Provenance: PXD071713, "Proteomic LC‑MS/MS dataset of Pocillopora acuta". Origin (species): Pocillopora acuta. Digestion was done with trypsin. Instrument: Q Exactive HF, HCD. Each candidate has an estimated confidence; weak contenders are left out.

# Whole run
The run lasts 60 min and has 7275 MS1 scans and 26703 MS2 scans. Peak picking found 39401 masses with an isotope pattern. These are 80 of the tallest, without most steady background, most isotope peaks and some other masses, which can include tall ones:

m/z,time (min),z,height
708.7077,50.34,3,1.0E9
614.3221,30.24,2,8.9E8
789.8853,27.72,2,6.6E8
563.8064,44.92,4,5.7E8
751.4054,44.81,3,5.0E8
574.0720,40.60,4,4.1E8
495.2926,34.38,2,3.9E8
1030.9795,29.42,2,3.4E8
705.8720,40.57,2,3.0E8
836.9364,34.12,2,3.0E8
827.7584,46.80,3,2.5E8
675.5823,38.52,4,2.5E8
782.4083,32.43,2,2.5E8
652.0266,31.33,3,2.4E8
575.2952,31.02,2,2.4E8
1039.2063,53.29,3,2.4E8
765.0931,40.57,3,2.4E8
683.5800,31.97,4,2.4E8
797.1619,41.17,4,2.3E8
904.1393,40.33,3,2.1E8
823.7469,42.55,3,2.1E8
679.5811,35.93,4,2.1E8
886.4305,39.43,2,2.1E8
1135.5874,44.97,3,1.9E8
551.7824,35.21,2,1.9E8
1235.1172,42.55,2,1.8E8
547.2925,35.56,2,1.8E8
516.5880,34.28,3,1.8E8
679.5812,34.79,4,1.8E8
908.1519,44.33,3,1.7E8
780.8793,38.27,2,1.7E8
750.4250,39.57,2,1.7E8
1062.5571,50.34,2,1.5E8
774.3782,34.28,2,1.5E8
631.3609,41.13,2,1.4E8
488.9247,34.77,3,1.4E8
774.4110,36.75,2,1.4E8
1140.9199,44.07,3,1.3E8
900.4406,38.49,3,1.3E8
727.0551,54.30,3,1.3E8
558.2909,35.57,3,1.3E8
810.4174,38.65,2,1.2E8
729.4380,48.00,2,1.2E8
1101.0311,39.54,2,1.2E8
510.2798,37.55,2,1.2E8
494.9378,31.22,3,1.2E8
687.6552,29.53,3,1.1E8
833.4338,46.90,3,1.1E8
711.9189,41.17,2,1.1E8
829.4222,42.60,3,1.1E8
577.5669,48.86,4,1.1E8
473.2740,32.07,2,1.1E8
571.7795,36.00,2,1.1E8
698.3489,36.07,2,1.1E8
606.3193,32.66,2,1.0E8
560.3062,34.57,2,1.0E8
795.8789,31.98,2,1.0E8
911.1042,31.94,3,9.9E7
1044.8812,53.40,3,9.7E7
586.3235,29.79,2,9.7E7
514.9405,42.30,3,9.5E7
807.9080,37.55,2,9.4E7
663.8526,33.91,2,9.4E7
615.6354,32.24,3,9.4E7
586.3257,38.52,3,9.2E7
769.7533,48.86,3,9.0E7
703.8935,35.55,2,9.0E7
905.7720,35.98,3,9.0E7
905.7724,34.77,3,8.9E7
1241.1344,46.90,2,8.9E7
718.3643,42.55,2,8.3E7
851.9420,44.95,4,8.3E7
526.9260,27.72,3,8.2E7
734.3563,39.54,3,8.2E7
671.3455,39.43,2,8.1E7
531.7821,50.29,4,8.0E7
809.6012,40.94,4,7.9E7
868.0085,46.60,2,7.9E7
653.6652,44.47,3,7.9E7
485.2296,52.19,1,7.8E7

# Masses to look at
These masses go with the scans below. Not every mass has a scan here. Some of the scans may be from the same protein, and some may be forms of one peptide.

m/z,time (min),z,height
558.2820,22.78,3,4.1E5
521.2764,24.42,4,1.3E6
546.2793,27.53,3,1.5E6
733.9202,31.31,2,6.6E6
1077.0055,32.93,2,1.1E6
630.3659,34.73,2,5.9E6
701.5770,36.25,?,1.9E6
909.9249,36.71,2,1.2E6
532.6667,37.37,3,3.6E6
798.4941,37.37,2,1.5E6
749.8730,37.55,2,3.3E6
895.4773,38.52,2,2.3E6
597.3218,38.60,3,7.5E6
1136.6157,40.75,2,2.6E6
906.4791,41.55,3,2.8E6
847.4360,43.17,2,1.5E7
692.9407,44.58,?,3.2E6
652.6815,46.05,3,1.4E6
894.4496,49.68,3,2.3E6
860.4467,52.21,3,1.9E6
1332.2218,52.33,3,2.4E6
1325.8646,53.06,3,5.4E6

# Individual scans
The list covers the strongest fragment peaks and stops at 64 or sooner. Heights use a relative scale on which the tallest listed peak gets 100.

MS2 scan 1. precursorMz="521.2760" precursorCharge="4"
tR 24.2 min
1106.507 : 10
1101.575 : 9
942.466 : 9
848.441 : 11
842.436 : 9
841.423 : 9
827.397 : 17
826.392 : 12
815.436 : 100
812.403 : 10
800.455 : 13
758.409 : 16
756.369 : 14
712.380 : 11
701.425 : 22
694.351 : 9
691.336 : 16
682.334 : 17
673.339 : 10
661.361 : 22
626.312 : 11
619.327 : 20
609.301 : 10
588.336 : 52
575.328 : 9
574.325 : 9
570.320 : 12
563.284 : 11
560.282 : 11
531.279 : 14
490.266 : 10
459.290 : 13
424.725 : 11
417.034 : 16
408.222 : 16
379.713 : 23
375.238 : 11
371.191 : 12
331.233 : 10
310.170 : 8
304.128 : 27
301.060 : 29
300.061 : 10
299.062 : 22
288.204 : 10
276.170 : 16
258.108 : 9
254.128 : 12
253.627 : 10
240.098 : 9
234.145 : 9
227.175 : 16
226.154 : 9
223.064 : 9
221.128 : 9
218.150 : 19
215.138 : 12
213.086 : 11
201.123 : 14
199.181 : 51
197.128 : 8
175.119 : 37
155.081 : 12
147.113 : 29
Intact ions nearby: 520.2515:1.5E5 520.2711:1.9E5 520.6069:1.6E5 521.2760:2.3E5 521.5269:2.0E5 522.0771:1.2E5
Best candidate: FKVDEHPKPDSTIEQLAK (0.99)
Ions assigned: y1 (147.113), y2-17 (201.123), y2 (218.150), b2 (276.170), y3 (331.233), internal IEQ (371.191), b3 (375.238), y4 (459.290), b4 (490.266), b9-17^2+ (531.279), y5-18 (570.320), y5 (588.336), internal PKPDST (626.312), b12-18^2+ (682.334), b12^2+ (691.336), y6 (701.425), b6 (756.369), b14^2+ (812.403), y10 (1101.575)

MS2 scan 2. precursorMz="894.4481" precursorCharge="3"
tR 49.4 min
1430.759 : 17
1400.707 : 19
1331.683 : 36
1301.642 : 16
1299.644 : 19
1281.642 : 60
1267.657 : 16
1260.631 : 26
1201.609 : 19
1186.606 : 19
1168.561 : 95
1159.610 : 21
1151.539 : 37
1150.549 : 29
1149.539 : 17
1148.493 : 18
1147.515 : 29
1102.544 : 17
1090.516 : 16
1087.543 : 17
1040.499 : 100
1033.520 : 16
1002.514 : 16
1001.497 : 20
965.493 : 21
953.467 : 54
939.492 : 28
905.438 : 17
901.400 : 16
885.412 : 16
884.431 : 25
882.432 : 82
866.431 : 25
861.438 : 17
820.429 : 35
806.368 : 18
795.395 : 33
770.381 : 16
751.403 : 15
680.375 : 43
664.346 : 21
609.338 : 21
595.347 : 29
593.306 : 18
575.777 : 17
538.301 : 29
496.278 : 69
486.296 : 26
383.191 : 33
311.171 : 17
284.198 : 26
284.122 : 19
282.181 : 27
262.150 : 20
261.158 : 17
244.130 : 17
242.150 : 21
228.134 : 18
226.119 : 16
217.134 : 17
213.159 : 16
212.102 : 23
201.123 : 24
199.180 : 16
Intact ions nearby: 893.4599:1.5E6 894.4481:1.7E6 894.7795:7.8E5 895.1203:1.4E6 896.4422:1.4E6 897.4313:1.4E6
Best candidate: VDPAIVDSSVFGNVIQSASDAAYISR (0.99)
Ions assigned: internal IS (201.123), internal IV (213.159), internal IQ (242.150), y2 (262.150), internal PAI (282.181), internal DPA (284.122), internal AIV (284.198), b4 (383.191), b5 (496.278), y4 (538.301), y11-18^2+ (575.777), b6 (595.347), y5 (609.338), y6 (680.375), y7 (795.395), b9-18 (866.431), y8 (882.432), b9 (884.431), y9 (953.467), b10-18 (965.493), y10 (1040.499), y11-18 (1150.549), y11-17 (1151.539), y11 (1168.561), y12 (1281.642), b13 (1301.642), b14 (1400.707)

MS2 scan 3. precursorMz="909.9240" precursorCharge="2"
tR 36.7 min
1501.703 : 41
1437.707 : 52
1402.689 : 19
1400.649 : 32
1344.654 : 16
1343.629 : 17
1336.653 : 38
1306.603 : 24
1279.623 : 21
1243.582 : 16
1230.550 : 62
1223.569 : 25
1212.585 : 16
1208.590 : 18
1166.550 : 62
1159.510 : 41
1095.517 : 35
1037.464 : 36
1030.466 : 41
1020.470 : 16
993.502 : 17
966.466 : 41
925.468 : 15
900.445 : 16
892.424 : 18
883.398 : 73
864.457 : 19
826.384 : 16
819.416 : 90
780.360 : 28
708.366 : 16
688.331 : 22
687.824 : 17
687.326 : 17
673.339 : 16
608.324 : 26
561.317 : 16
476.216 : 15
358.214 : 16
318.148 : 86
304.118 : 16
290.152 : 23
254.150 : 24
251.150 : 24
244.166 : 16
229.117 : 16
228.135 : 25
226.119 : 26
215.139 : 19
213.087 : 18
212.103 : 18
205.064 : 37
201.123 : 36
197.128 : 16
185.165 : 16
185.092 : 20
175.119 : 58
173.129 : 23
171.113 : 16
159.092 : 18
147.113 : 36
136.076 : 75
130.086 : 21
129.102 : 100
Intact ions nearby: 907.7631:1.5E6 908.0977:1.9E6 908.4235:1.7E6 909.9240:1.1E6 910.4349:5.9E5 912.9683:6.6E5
Best candidate: M[Oxidation]GITGLAEFPYAM[Oxidation]ETR (0.99)
Ions assigned: imm Y (136.076), y1 (175.119), b2 (205.064), b3-64 (254.150), a3 (290.152), b3 (318.148), b5 (476.216), y7 (883.398), y8-64 (966.466), y8 (1030.466), y9-64 (1095.517), y9 (1159.510), y10-64 (1166.550), y10 (1230.550), y12-64 (1336.653), y11 (1343.629), y12 (1400.649), y13-64 (1437.707), y13 (1501.703)

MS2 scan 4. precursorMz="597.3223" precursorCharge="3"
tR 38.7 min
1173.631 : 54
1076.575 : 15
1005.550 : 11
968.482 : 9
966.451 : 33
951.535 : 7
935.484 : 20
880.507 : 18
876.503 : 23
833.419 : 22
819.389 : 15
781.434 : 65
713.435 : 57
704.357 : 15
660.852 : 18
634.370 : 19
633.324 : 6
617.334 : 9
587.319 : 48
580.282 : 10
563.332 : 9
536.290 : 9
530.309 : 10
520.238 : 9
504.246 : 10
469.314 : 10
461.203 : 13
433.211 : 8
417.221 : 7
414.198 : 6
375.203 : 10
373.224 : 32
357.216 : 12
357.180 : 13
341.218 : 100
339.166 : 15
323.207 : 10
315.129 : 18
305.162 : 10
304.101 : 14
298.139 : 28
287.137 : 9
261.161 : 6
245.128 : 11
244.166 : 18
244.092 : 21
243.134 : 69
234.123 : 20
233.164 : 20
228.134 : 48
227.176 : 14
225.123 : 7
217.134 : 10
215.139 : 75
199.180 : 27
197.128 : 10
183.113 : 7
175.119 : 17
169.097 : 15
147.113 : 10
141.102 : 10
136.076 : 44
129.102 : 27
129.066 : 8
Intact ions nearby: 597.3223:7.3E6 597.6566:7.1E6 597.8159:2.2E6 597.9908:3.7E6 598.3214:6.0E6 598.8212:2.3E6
Best candidate: IEINFPAEYPFKPPK (0.99)
Ions assigned: y1-18 (129.102), imm Y (136.076), internal PA-28 (141.102), y1 (147.113), internal PA (169.097), a2 (215.139), internal FP-28 (217.134), b2-18 (225.123), internal IN (228.134), b2 (243.134), y2 (244.166), internal FP (245.128), internal PAE (298.139), y3-18 (323.207), y3 (341.218), y6^2+ (357.216), internal PFK (373.224), internal INF (375.203), internal PAEY (461.203), y4 (469.314), internal EINF (504.246), internal YPFK (536.290), y10^2+ (587.319), b5 (617.334), y11^2+ (660.852), y6 (713.435), y7 (876.503), y8 (1005.550), y9 (1076.575), y10 (1173.631)

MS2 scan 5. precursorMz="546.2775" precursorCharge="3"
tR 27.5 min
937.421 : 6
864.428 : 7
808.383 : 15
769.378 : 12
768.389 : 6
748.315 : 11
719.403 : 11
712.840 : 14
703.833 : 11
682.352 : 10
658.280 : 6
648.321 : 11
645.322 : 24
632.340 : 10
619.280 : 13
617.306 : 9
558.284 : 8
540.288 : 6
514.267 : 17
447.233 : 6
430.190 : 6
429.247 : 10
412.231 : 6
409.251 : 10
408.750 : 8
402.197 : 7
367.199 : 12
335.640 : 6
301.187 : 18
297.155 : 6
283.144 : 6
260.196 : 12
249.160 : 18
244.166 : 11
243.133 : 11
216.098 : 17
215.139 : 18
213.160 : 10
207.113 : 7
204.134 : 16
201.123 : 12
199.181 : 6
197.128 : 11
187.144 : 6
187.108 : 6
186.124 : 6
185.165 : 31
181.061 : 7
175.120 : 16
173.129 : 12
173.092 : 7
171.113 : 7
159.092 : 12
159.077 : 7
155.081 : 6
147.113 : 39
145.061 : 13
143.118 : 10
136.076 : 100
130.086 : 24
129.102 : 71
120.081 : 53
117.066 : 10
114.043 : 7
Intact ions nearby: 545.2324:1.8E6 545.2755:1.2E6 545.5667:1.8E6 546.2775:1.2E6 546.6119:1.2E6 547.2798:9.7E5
Best candidate: VLEGEEEKNYWLK (0.90)
Ions assigned: y1-18 (129.102), y1-17 (130.086), imm Y (136.076), y1 (147.113), imm W (159.092), a2 (185.165), b2 (213.160), y2 (260.196), y3-17 (429.247), y10^2+ (648.321), y11-18^2+ (703.833), y11^2+ (712.840), y12^2+ (769.378)

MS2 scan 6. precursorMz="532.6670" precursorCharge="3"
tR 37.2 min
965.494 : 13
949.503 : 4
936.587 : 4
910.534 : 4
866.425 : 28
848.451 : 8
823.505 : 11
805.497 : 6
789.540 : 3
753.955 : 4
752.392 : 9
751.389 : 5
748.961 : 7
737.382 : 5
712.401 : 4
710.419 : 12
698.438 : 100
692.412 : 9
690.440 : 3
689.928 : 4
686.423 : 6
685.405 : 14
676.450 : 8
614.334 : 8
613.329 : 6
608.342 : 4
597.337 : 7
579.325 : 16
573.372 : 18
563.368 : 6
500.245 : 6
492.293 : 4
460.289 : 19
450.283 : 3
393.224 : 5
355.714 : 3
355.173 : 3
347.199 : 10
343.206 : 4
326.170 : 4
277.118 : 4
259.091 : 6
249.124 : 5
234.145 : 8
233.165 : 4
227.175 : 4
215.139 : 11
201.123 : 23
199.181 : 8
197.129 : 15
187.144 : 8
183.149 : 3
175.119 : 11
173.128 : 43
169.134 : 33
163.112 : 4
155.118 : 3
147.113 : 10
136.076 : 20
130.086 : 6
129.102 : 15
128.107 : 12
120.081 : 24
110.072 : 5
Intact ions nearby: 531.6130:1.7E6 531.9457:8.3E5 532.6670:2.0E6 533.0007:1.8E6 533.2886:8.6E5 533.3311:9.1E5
Best candidate: VTPIRTEIIILATR (0.99)
Ions assigned: a2 (173.128), y1 (175.119), b2 (201.123), y4 (460.289), y5 (573.372), internal PIRTE (597.337), y12-17^2+ (689.928), y12^2+ (698.438), internal PIRTEI (710.419), y13^2+ (748.961), b8 (910.534)

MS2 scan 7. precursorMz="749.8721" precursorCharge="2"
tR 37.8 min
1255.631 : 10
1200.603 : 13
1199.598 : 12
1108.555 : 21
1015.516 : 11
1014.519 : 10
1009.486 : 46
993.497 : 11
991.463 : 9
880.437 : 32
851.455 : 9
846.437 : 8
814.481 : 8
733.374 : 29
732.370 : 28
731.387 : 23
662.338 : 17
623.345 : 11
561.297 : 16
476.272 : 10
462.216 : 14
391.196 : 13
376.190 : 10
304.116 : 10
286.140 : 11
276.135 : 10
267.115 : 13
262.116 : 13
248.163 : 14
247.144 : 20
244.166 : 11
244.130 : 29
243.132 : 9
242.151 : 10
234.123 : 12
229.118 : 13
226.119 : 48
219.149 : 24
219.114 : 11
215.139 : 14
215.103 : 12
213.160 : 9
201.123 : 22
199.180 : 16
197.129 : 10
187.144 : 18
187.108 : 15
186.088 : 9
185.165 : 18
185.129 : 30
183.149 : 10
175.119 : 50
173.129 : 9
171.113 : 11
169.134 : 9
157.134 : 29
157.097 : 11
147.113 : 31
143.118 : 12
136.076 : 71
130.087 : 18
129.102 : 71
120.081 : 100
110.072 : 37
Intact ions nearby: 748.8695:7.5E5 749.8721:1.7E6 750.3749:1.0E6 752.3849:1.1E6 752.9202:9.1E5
Best candidate: GSVFVEFATVDEAK (0.99)
Ions assigned: imm F (120.081), y1-18 (129.102), y1-17 (130.087), y1 (147.113), y2-17 (201.123), b3-18 (226.119), b3 (244.130), internal FVE (376.190), b4 (391.196), y4 (462.216), y5 (561.297), y6 (662.338), y7 (733.374), y8 (880.437), y9-18 (991.463), y9 (1009.486), y10 (1108.555), y11 (1255.631)

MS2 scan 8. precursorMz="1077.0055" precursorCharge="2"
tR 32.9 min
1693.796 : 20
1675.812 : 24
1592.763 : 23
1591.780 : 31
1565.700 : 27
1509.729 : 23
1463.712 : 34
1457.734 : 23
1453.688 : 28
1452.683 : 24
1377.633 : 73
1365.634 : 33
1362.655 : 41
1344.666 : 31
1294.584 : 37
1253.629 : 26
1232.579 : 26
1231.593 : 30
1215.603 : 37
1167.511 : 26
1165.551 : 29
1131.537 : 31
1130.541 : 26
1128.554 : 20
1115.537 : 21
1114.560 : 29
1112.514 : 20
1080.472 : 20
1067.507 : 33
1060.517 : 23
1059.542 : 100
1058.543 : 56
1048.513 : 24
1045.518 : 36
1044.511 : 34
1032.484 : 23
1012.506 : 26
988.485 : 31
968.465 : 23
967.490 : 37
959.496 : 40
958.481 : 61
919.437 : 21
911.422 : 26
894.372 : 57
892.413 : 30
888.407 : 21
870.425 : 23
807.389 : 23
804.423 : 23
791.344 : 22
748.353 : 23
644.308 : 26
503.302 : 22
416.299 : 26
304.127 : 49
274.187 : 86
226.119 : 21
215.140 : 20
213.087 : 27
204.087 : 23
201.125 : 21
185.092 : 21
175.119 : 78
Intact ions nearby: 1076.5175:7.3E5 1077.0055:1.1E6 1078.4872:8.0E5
Best candidate: AGADVM[Oxidation]QTFTFYASDDKLR selected as M+1 (0.99)
Ions assigned: y1 (175.119), y3 (416.299), y7 (804.423), y15^2+ (919.437), y8 (967.490), y18-17^2+ (1032.484), p-64^2+ (1044.511), p-18^2+ (1067.507), y9 (1114.560), b11-18 (1167.511), y10 (1215.603), y11-18 (1344.666), y11 (1362.655), y12 (1463.712), y13 (1591.780)

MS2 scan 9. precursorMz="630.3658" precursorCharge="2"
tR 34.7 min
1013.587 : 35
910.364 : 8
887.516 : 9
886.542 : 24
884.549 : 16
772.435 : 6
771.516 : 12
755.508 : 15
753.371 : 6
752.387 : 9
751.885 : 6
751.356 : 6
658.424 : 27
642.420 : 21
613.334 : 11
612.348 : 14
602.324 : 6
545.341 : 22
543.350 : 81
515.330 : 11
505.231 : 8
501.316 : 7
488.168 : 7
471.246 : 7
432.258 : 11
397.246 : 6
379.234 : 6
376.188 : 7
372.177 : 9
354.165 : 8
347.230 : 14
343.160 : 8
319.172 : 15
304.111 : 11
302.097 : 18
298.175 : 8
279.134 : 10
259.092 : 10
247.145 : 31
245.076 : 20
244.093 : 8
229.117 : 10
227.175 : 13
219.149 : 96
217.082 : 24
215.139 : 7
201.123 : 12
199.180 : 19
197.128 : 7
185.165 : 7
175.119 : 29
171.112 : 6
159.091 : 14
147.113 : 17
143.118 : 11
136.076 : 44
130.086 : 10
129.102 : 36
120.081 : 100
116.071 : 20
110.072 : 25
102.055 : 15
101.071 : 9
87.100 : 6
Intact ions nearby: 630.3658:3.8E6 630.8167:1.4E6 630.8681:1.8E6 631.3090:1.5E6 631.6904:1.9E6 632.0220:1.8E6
Best candidate: FVEEIVPVTVK (0.99)
Ions assigned: imm E (102.055), imm F (120.081), y1-18 (129.102), y1-17 (130.086), y1 (147.113), internal VP (197.128), internal VT (201.123), a2 (219.149), internal VE (229.117), b2 (247.145), internal EE (259.092), internal PVT (298.175), y3 (347.230), internal EEI-18 (354.165), internal EEI (372.177), b3 (376.188), internal VPVT (397.246), internal VEEI (471.246), b4 (505.231), y5 (543.350), y6 (642.420), y7 (755.508), y8 (884.549), y9 (1013.587)
Likely interfering peptide: DEGADIILIGSR (2+), giving y1 (175.119), b2 (245.076), b3 (302.097), y3 (319.172), y4 (432.258), y5 (545.341), y6 (658.424), y8 (886.542)

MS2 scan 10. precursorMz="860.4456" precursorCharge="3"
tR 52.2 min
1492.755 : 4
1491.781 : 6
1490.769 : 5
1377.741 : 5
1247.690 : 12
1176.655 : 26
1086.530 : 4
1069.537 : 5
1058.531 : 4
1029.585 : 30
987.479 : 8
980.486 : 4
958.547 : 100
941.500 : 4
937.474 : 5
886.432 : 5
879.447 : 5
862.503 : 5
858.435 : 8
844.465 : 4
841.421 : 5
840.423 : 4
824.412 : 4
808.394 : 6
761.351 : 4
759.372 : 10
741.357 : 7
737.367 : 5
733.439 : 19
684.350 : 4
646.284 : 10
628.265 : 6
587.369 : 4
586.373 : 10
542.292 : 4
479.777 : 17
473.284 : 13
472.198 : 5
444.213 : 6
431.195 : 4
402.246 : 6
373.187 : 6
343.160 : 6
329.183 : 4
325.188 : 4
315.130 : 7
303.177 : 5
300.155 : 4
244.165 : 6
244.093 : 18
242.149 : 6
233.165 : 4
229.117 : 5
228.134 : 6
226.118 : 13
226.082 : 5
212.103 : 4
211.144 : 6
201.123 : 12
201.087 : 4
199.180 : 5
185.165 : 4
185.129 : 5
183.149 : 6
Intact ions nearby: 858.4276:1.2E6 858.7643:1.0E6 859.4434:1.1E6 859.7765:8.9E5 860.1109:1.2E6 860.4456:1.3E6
Best candidate: SLQDMALVEVNEAFAPQFLAVQR selected as M+3 (0.95)
Ions assigned: internal AL (185.129), internal EA (201.087), b2 (201.123), internal PQ (226.118), internal VQ (228.134), internal VE (229.117), internal LQ (242.149), internal QD (244.093), y2 (303.177), internal NEA (315.130), b3 (329.183), internal EVN (343.160), internal PQF (373.187), y3 (402.246), internal DMAL (431.195), b4 (444.213), y4 (473.284), y8^2+ (479.777), y5 (586.373), b6 (646.284), y6 (733.439), y13-17^2+ (737.367), b7-18 (741.357), b7 (759.372), b8-18 (840.423), b8-17 (841.421), y7-17 (844.465), b8 (858.435), y8 (958.547), b9 (987.479), y9 (1029.585), b10-17 (1069.537), y10 (1176.655), y11 (1247.690), y13 (1490.769), y13 M+1 (1491.781)

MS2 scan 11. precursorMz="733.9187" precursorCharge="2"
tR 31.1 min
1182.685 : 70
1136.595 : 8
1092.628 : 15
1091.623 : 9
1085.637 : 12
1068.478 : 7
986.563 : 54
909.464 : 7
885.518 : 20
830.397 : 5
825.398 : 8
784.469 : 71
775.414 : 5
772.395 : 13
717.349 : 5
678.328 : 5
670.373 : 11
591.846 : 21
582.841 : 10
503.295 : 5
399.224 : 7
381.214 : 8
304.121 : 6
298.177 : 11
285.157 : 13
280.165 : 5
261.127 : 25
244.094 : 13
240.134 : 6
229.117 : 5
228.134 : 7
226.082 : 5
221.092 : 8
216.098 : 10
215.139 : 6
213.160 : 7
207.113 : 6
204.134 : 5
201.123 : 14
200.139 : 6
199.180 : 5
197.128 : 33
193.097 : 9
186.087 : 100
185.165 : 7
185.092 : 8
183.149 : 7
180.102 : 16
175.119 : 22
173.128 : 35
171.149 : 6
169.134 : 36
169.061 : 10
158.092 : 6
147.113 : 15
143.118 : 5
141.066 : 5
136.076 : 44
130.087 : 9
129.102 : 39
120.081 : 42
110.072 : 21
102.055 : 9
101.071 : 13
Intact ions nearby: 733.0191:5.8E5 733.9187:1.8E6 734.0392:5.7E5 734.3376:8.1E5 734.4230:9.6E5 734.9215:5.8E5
Best candidate: ANVPVTTPALTLNR (0.99)
Ions assigned: a2 (158.092), b2-17 (169.061), y1 (175.119), b2 (186.087), internal PVT-18 (280.165), b3 (285.157), internal PVT (298.177), internal PVTT (399.224), y4 (503.295), y11-18^2+ (582.841), y11^2+ (591.846), y7 (784.469), y8 (885.518), y9 (986.563), y10 (1085.637), y11 (1182.685)

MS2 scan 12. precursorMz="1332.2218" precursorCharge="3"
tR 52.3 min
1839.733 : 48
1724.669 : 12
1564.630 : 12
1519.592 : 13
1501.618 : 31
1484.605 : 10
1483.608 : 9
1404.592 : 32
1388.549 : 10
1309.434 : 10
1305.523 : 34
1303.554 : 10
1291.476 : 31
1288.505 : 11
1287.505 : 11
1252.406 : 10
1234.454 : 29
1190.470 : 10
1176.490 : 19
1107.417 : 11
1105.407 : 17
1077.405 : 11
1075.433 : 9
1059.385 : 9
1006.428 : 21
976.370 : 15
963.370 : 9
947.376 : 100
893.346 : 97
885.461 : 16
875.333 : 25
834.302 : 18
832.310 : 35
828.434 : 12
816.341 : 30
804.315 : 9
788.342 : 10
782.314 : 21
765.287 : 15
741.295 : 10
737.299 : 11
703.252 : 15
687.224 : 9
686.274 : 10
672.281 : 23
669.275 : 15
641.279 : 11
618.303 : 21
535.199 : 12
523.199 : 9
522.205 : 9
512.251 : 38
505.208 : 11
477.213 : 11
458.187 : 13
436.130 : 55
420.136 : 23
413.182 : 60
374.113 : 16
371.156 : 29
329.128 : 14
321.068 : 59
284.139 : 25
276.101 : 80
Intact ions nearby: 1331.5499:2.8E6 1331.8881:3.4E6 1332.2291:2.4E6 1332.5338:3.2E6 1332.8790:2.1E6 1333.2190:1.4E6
Best candidate: unassigned

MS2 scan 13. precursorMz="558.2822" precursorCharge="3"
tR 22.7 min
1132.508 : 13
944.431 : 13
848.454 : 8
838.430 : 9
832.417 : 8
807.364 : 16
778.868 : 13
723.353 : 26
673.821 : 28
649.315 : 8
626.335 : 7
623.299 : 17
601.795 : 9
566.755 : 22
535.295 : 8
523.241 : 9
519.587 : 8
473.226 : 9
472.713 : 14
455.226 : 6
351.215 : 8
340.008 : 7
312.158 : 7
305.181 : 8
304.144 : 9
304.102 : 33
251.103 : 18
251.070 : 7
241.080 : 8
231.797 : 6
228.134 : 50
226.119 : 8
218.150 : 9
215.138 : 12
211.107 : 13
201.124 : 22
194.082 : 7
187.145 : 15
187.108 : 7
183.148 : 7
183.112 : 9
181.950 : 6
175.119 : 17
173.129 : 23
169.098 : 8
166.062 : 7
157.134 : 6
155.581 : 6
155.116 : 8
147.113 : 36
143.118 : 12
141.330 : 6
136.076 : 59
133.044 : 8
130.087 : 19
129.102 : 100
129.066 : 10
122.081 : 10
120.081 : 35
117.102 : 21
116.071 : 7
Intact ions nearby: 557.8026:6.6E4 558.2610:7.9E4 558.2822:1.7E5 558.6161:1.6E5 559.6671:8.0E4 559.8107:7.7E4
Best candidate: VQVTLSTHDC[Carbamidomethyl]GGLSAK (0.99)
Ions assigned: y1-18 (129.102), y1-17 (130.087), imm C(cam) (133.044), y1 (147.113), y2-17 (201.124), b2-17 (211.107), y2 (218.150), b2 (228.134), y3 (305.181), y9^2+ (472.713), y10^2+ (523.241), y11^2+ (566.755), y12^2+ (623.299), y13^2+ (673.821), y14^2+ (723.353), y15-17^2+ (778.868), y8 (807.364), b8-18 (848.454), y9 (944.431), y11 (1132.508)

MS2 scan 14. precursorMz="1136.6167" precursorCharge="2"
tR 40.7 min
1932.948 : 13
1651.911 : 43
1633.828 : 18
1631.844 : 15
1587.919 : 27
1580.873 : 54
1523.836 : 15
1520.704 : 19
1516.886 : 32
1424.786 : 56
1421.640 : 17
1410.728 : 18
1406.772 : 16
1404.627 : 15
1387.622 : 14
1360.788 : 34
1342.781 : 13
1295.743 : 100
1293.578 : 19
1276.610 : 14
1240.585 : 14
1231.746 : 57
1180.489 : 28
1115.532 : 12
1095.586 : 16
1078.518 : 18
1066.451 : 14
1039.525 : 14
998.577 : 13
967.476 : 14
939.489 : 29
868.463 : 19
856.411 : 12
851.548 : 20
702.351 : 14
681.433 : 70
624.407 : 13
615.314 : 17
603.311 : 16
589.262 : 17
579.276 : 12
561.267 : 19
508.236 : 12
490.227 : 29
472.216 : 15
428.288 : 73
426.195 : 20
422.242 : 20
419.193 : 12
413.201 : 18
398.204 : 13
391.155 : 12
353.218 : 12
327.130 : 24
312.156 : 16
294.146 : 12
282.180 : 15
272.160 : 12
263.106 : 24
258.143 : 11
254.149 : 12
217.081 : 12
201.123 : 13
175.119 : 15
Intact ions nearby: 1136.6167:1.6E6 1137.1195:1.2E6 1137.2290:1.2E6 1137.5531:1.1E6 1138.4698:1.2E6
Best candidate: IASYSVAGVEPSIM[Oxidation]GIGPVPAIK (0.99)
Ions assigned: b3-18 (254.149), internal SVA (258.143), b3 (272.160), internal PAI (282.180), internal VEPS (413.201), y4 (428.288), b6-18 (603.311), internal PSIM[Oxidation]GI (615.314), y6 (624.407), y7 (681.433), y9 (851.548), y10 (998.577), y13-64 (1231.746), y13 (1295.743), y14-64 (1360.788), y14-18 (1406.772), y14 (1424.786), y16-64 (1516.886), y15 (1523.836), y16 (1580.873), y17-64 (1587.919), y17 (1651.911)

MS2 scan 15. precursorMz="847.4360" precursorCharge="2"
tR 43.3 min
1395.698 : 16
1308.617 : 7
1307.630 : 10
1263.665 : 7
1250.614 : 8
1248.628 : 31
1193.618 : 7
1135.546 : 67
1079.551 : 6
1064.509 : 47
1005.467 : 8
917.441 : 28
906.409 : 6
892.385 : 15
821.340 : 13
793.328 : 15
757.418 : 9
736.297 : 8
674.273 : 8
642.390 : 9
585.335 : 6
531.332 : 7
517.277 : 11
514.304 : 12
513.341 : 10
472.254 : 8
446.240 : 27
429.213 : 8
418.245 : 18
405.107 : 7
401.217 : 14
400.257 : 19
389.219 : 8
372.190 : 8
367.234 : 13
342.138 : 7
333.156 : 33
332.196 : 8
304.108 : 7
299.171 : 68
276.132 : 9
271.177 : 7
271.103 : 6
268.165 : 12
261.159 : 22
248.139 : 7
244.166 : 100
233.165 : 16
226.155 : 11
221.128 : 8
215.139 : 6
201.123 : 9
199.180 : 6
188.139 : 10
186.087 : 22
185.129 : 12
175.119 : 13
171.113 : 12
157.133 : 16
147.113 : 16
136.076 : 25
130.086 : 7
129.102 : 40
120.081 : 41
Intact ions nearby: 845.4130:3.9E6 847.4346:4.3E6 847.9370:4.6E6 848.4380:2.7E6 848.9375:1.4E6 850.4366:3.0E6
Best candidate: no confident match

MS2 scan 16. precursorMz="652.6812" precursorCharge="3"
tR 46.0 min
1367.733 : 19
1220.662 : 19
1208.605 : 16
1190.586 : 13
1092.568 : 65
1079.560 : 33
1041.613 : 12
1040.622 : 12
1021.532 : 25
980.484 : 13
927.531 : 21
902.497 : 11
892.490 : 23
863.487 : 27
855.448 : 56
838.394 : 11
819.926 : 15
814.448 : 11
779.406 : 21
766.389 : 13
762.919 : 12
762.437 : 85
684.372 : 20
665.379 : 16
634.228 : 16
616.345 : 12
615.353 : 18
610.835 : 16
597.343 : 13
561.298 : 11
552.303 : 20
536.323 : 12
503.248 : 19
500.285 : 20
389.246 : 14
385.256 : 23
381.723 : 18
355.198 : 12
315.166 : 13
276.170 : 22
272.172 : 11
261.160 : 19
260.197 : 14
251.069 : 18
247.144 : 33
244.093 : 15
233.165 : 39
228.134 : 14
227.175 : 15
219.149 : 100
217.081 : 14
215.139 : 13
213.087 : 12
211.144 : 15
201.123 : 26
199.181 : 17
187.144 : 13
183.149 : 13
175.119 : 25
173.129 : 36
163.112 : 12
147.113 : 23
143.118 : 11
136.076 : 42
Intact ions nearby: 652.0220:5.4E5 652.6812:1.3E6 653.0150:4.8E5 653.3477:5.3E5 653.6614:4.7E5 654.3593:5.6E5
Best candidate: FVADGVFKAELNEFLTR (0.99)
Ions assigned: y1 (175.119), a2 (219.149), internal ADG (244.093), b2 (247.144), y2 (276.170), y4 (536.323), y10^2+ (610.835), y11^2+ (684.372), y6 (779.406), y14^2+ (819.926), y15^2+ (855.448), y7 (892.490), y8 (1021.532), y9 (1092.568), y10 (1220.662), y11 (1367.733)

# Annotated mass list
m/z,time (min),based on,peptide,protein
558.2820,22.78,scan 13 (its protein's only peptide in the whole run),VQVTLSTHDC[Carbamidomethyl]GGLSAK,4a-hydroxytetrahydrobiopterin dehydratase (A0A3M6V4E1) (rests on one peptide)
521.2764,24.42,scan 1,FKVDEHPKPDSTIEQLAK,Uncharacterized protein (A0A3M6UYN5)
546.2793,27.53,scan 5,VLEGEEEKNYWLK,Lupus La protein (A0A3M6TJM7)
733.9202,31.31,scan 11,ANVPVTTPALTLNR,Uncharacterized protein (A0A3M6UYN5)
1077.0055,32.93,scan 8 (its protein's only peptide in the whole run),AGADVM[Oxidation]QTFTFYASDDKLR selected as M+1,Hcy-binding domain-containing protein (A0A3M6T5T1) (rests on one peptide)
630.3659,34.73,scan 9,FVEEIVPVTVK,Uncharacterized protein (A0A3M6UYN5)
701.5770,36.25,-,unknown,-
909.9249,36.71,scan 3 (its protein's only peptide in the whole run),M[Oxidation]GITGLAEFPYAM[Oxidation]ETR,Hcy-binding domain-containing protein (A0A3M6T5T1) (rests on one peptide)
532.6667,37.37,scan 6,VTPIRTEIIILATR,40S ribosomal protein S3 (A0A3M6T859)
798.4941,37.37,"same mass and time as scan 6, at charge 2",VTPIRTEIIILATR,40S ribosomal protein S3 (A0A3M6T859)
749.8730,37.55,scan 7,GSVFVEFATVDEAK,Lupus La protein (A0A3M6TJM7)
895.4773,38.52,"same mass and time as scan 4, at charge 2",IEINFPAEYPFKPPK,E2 ubiquitin-conjugating enzyme (A0A3M6TAW9)
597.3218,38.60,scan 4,IEINFPAEYPFKPPK,E2 ubiquitin-conjugating enzyme (A0A3M6TAW9)
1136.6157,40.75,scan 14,IASYSVAGVEPSIM[Oxidation]GIGPVPAIK,Uncharacterized protein (A0A3M6UYN5)
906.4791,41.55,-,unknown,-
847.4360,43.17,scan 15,unknown,-
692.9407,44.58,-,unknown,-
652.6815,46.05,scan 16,FVADGVFKAELNEFLTR,40S ribosomal protein S3 (A0A3M6T859)
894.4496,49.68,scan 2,VDPAIVDSSVFGNVIQSASDAAYISR,Uncharacterized protein (A0A3M6UYN5)
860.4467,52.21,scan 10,SLQDMALVEVNEAFAPQFLAVQR selected as M+3,Uncharacterized protein (A0A3M6UYN5)
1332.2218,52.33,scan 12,unknown,-
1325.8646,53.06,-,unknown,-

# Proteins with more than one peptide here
- Scans 1, 2, 9, 10, 11 and 14: 6 peptides of Uncharacterized protein (pdam_00017978, A0A3M6UYN5, Pocillopora damicornis). These scans cover residues 47-72, 78-91, 200-210, 218-235, 280-302 and 311-333 of its 398 residues.
- Scans 3 and 8: 2 peptides of Hcy-binding domain-containing protein (pdam_00015007, A0A3M6T5T1, Pocillopora damicornis). These scans cover residues 37-55 and 231-246 of its 378 residues.
- Scans 5 and 7: 2 peptides of Lupus La protein (pdam_00008634, A0A3M6TJM7, Pocillopora damicornis). These scans cover residues 156-169 and 315-327 of its 398 residues.
- Scans 6 and 16: 2 peptides of 40S ribosomal protein S3 (pdam_00012840, A0A3M6T859, Pocillopora damicornis). These scans cover residues 21-37 and 51-64 of its 286 residues.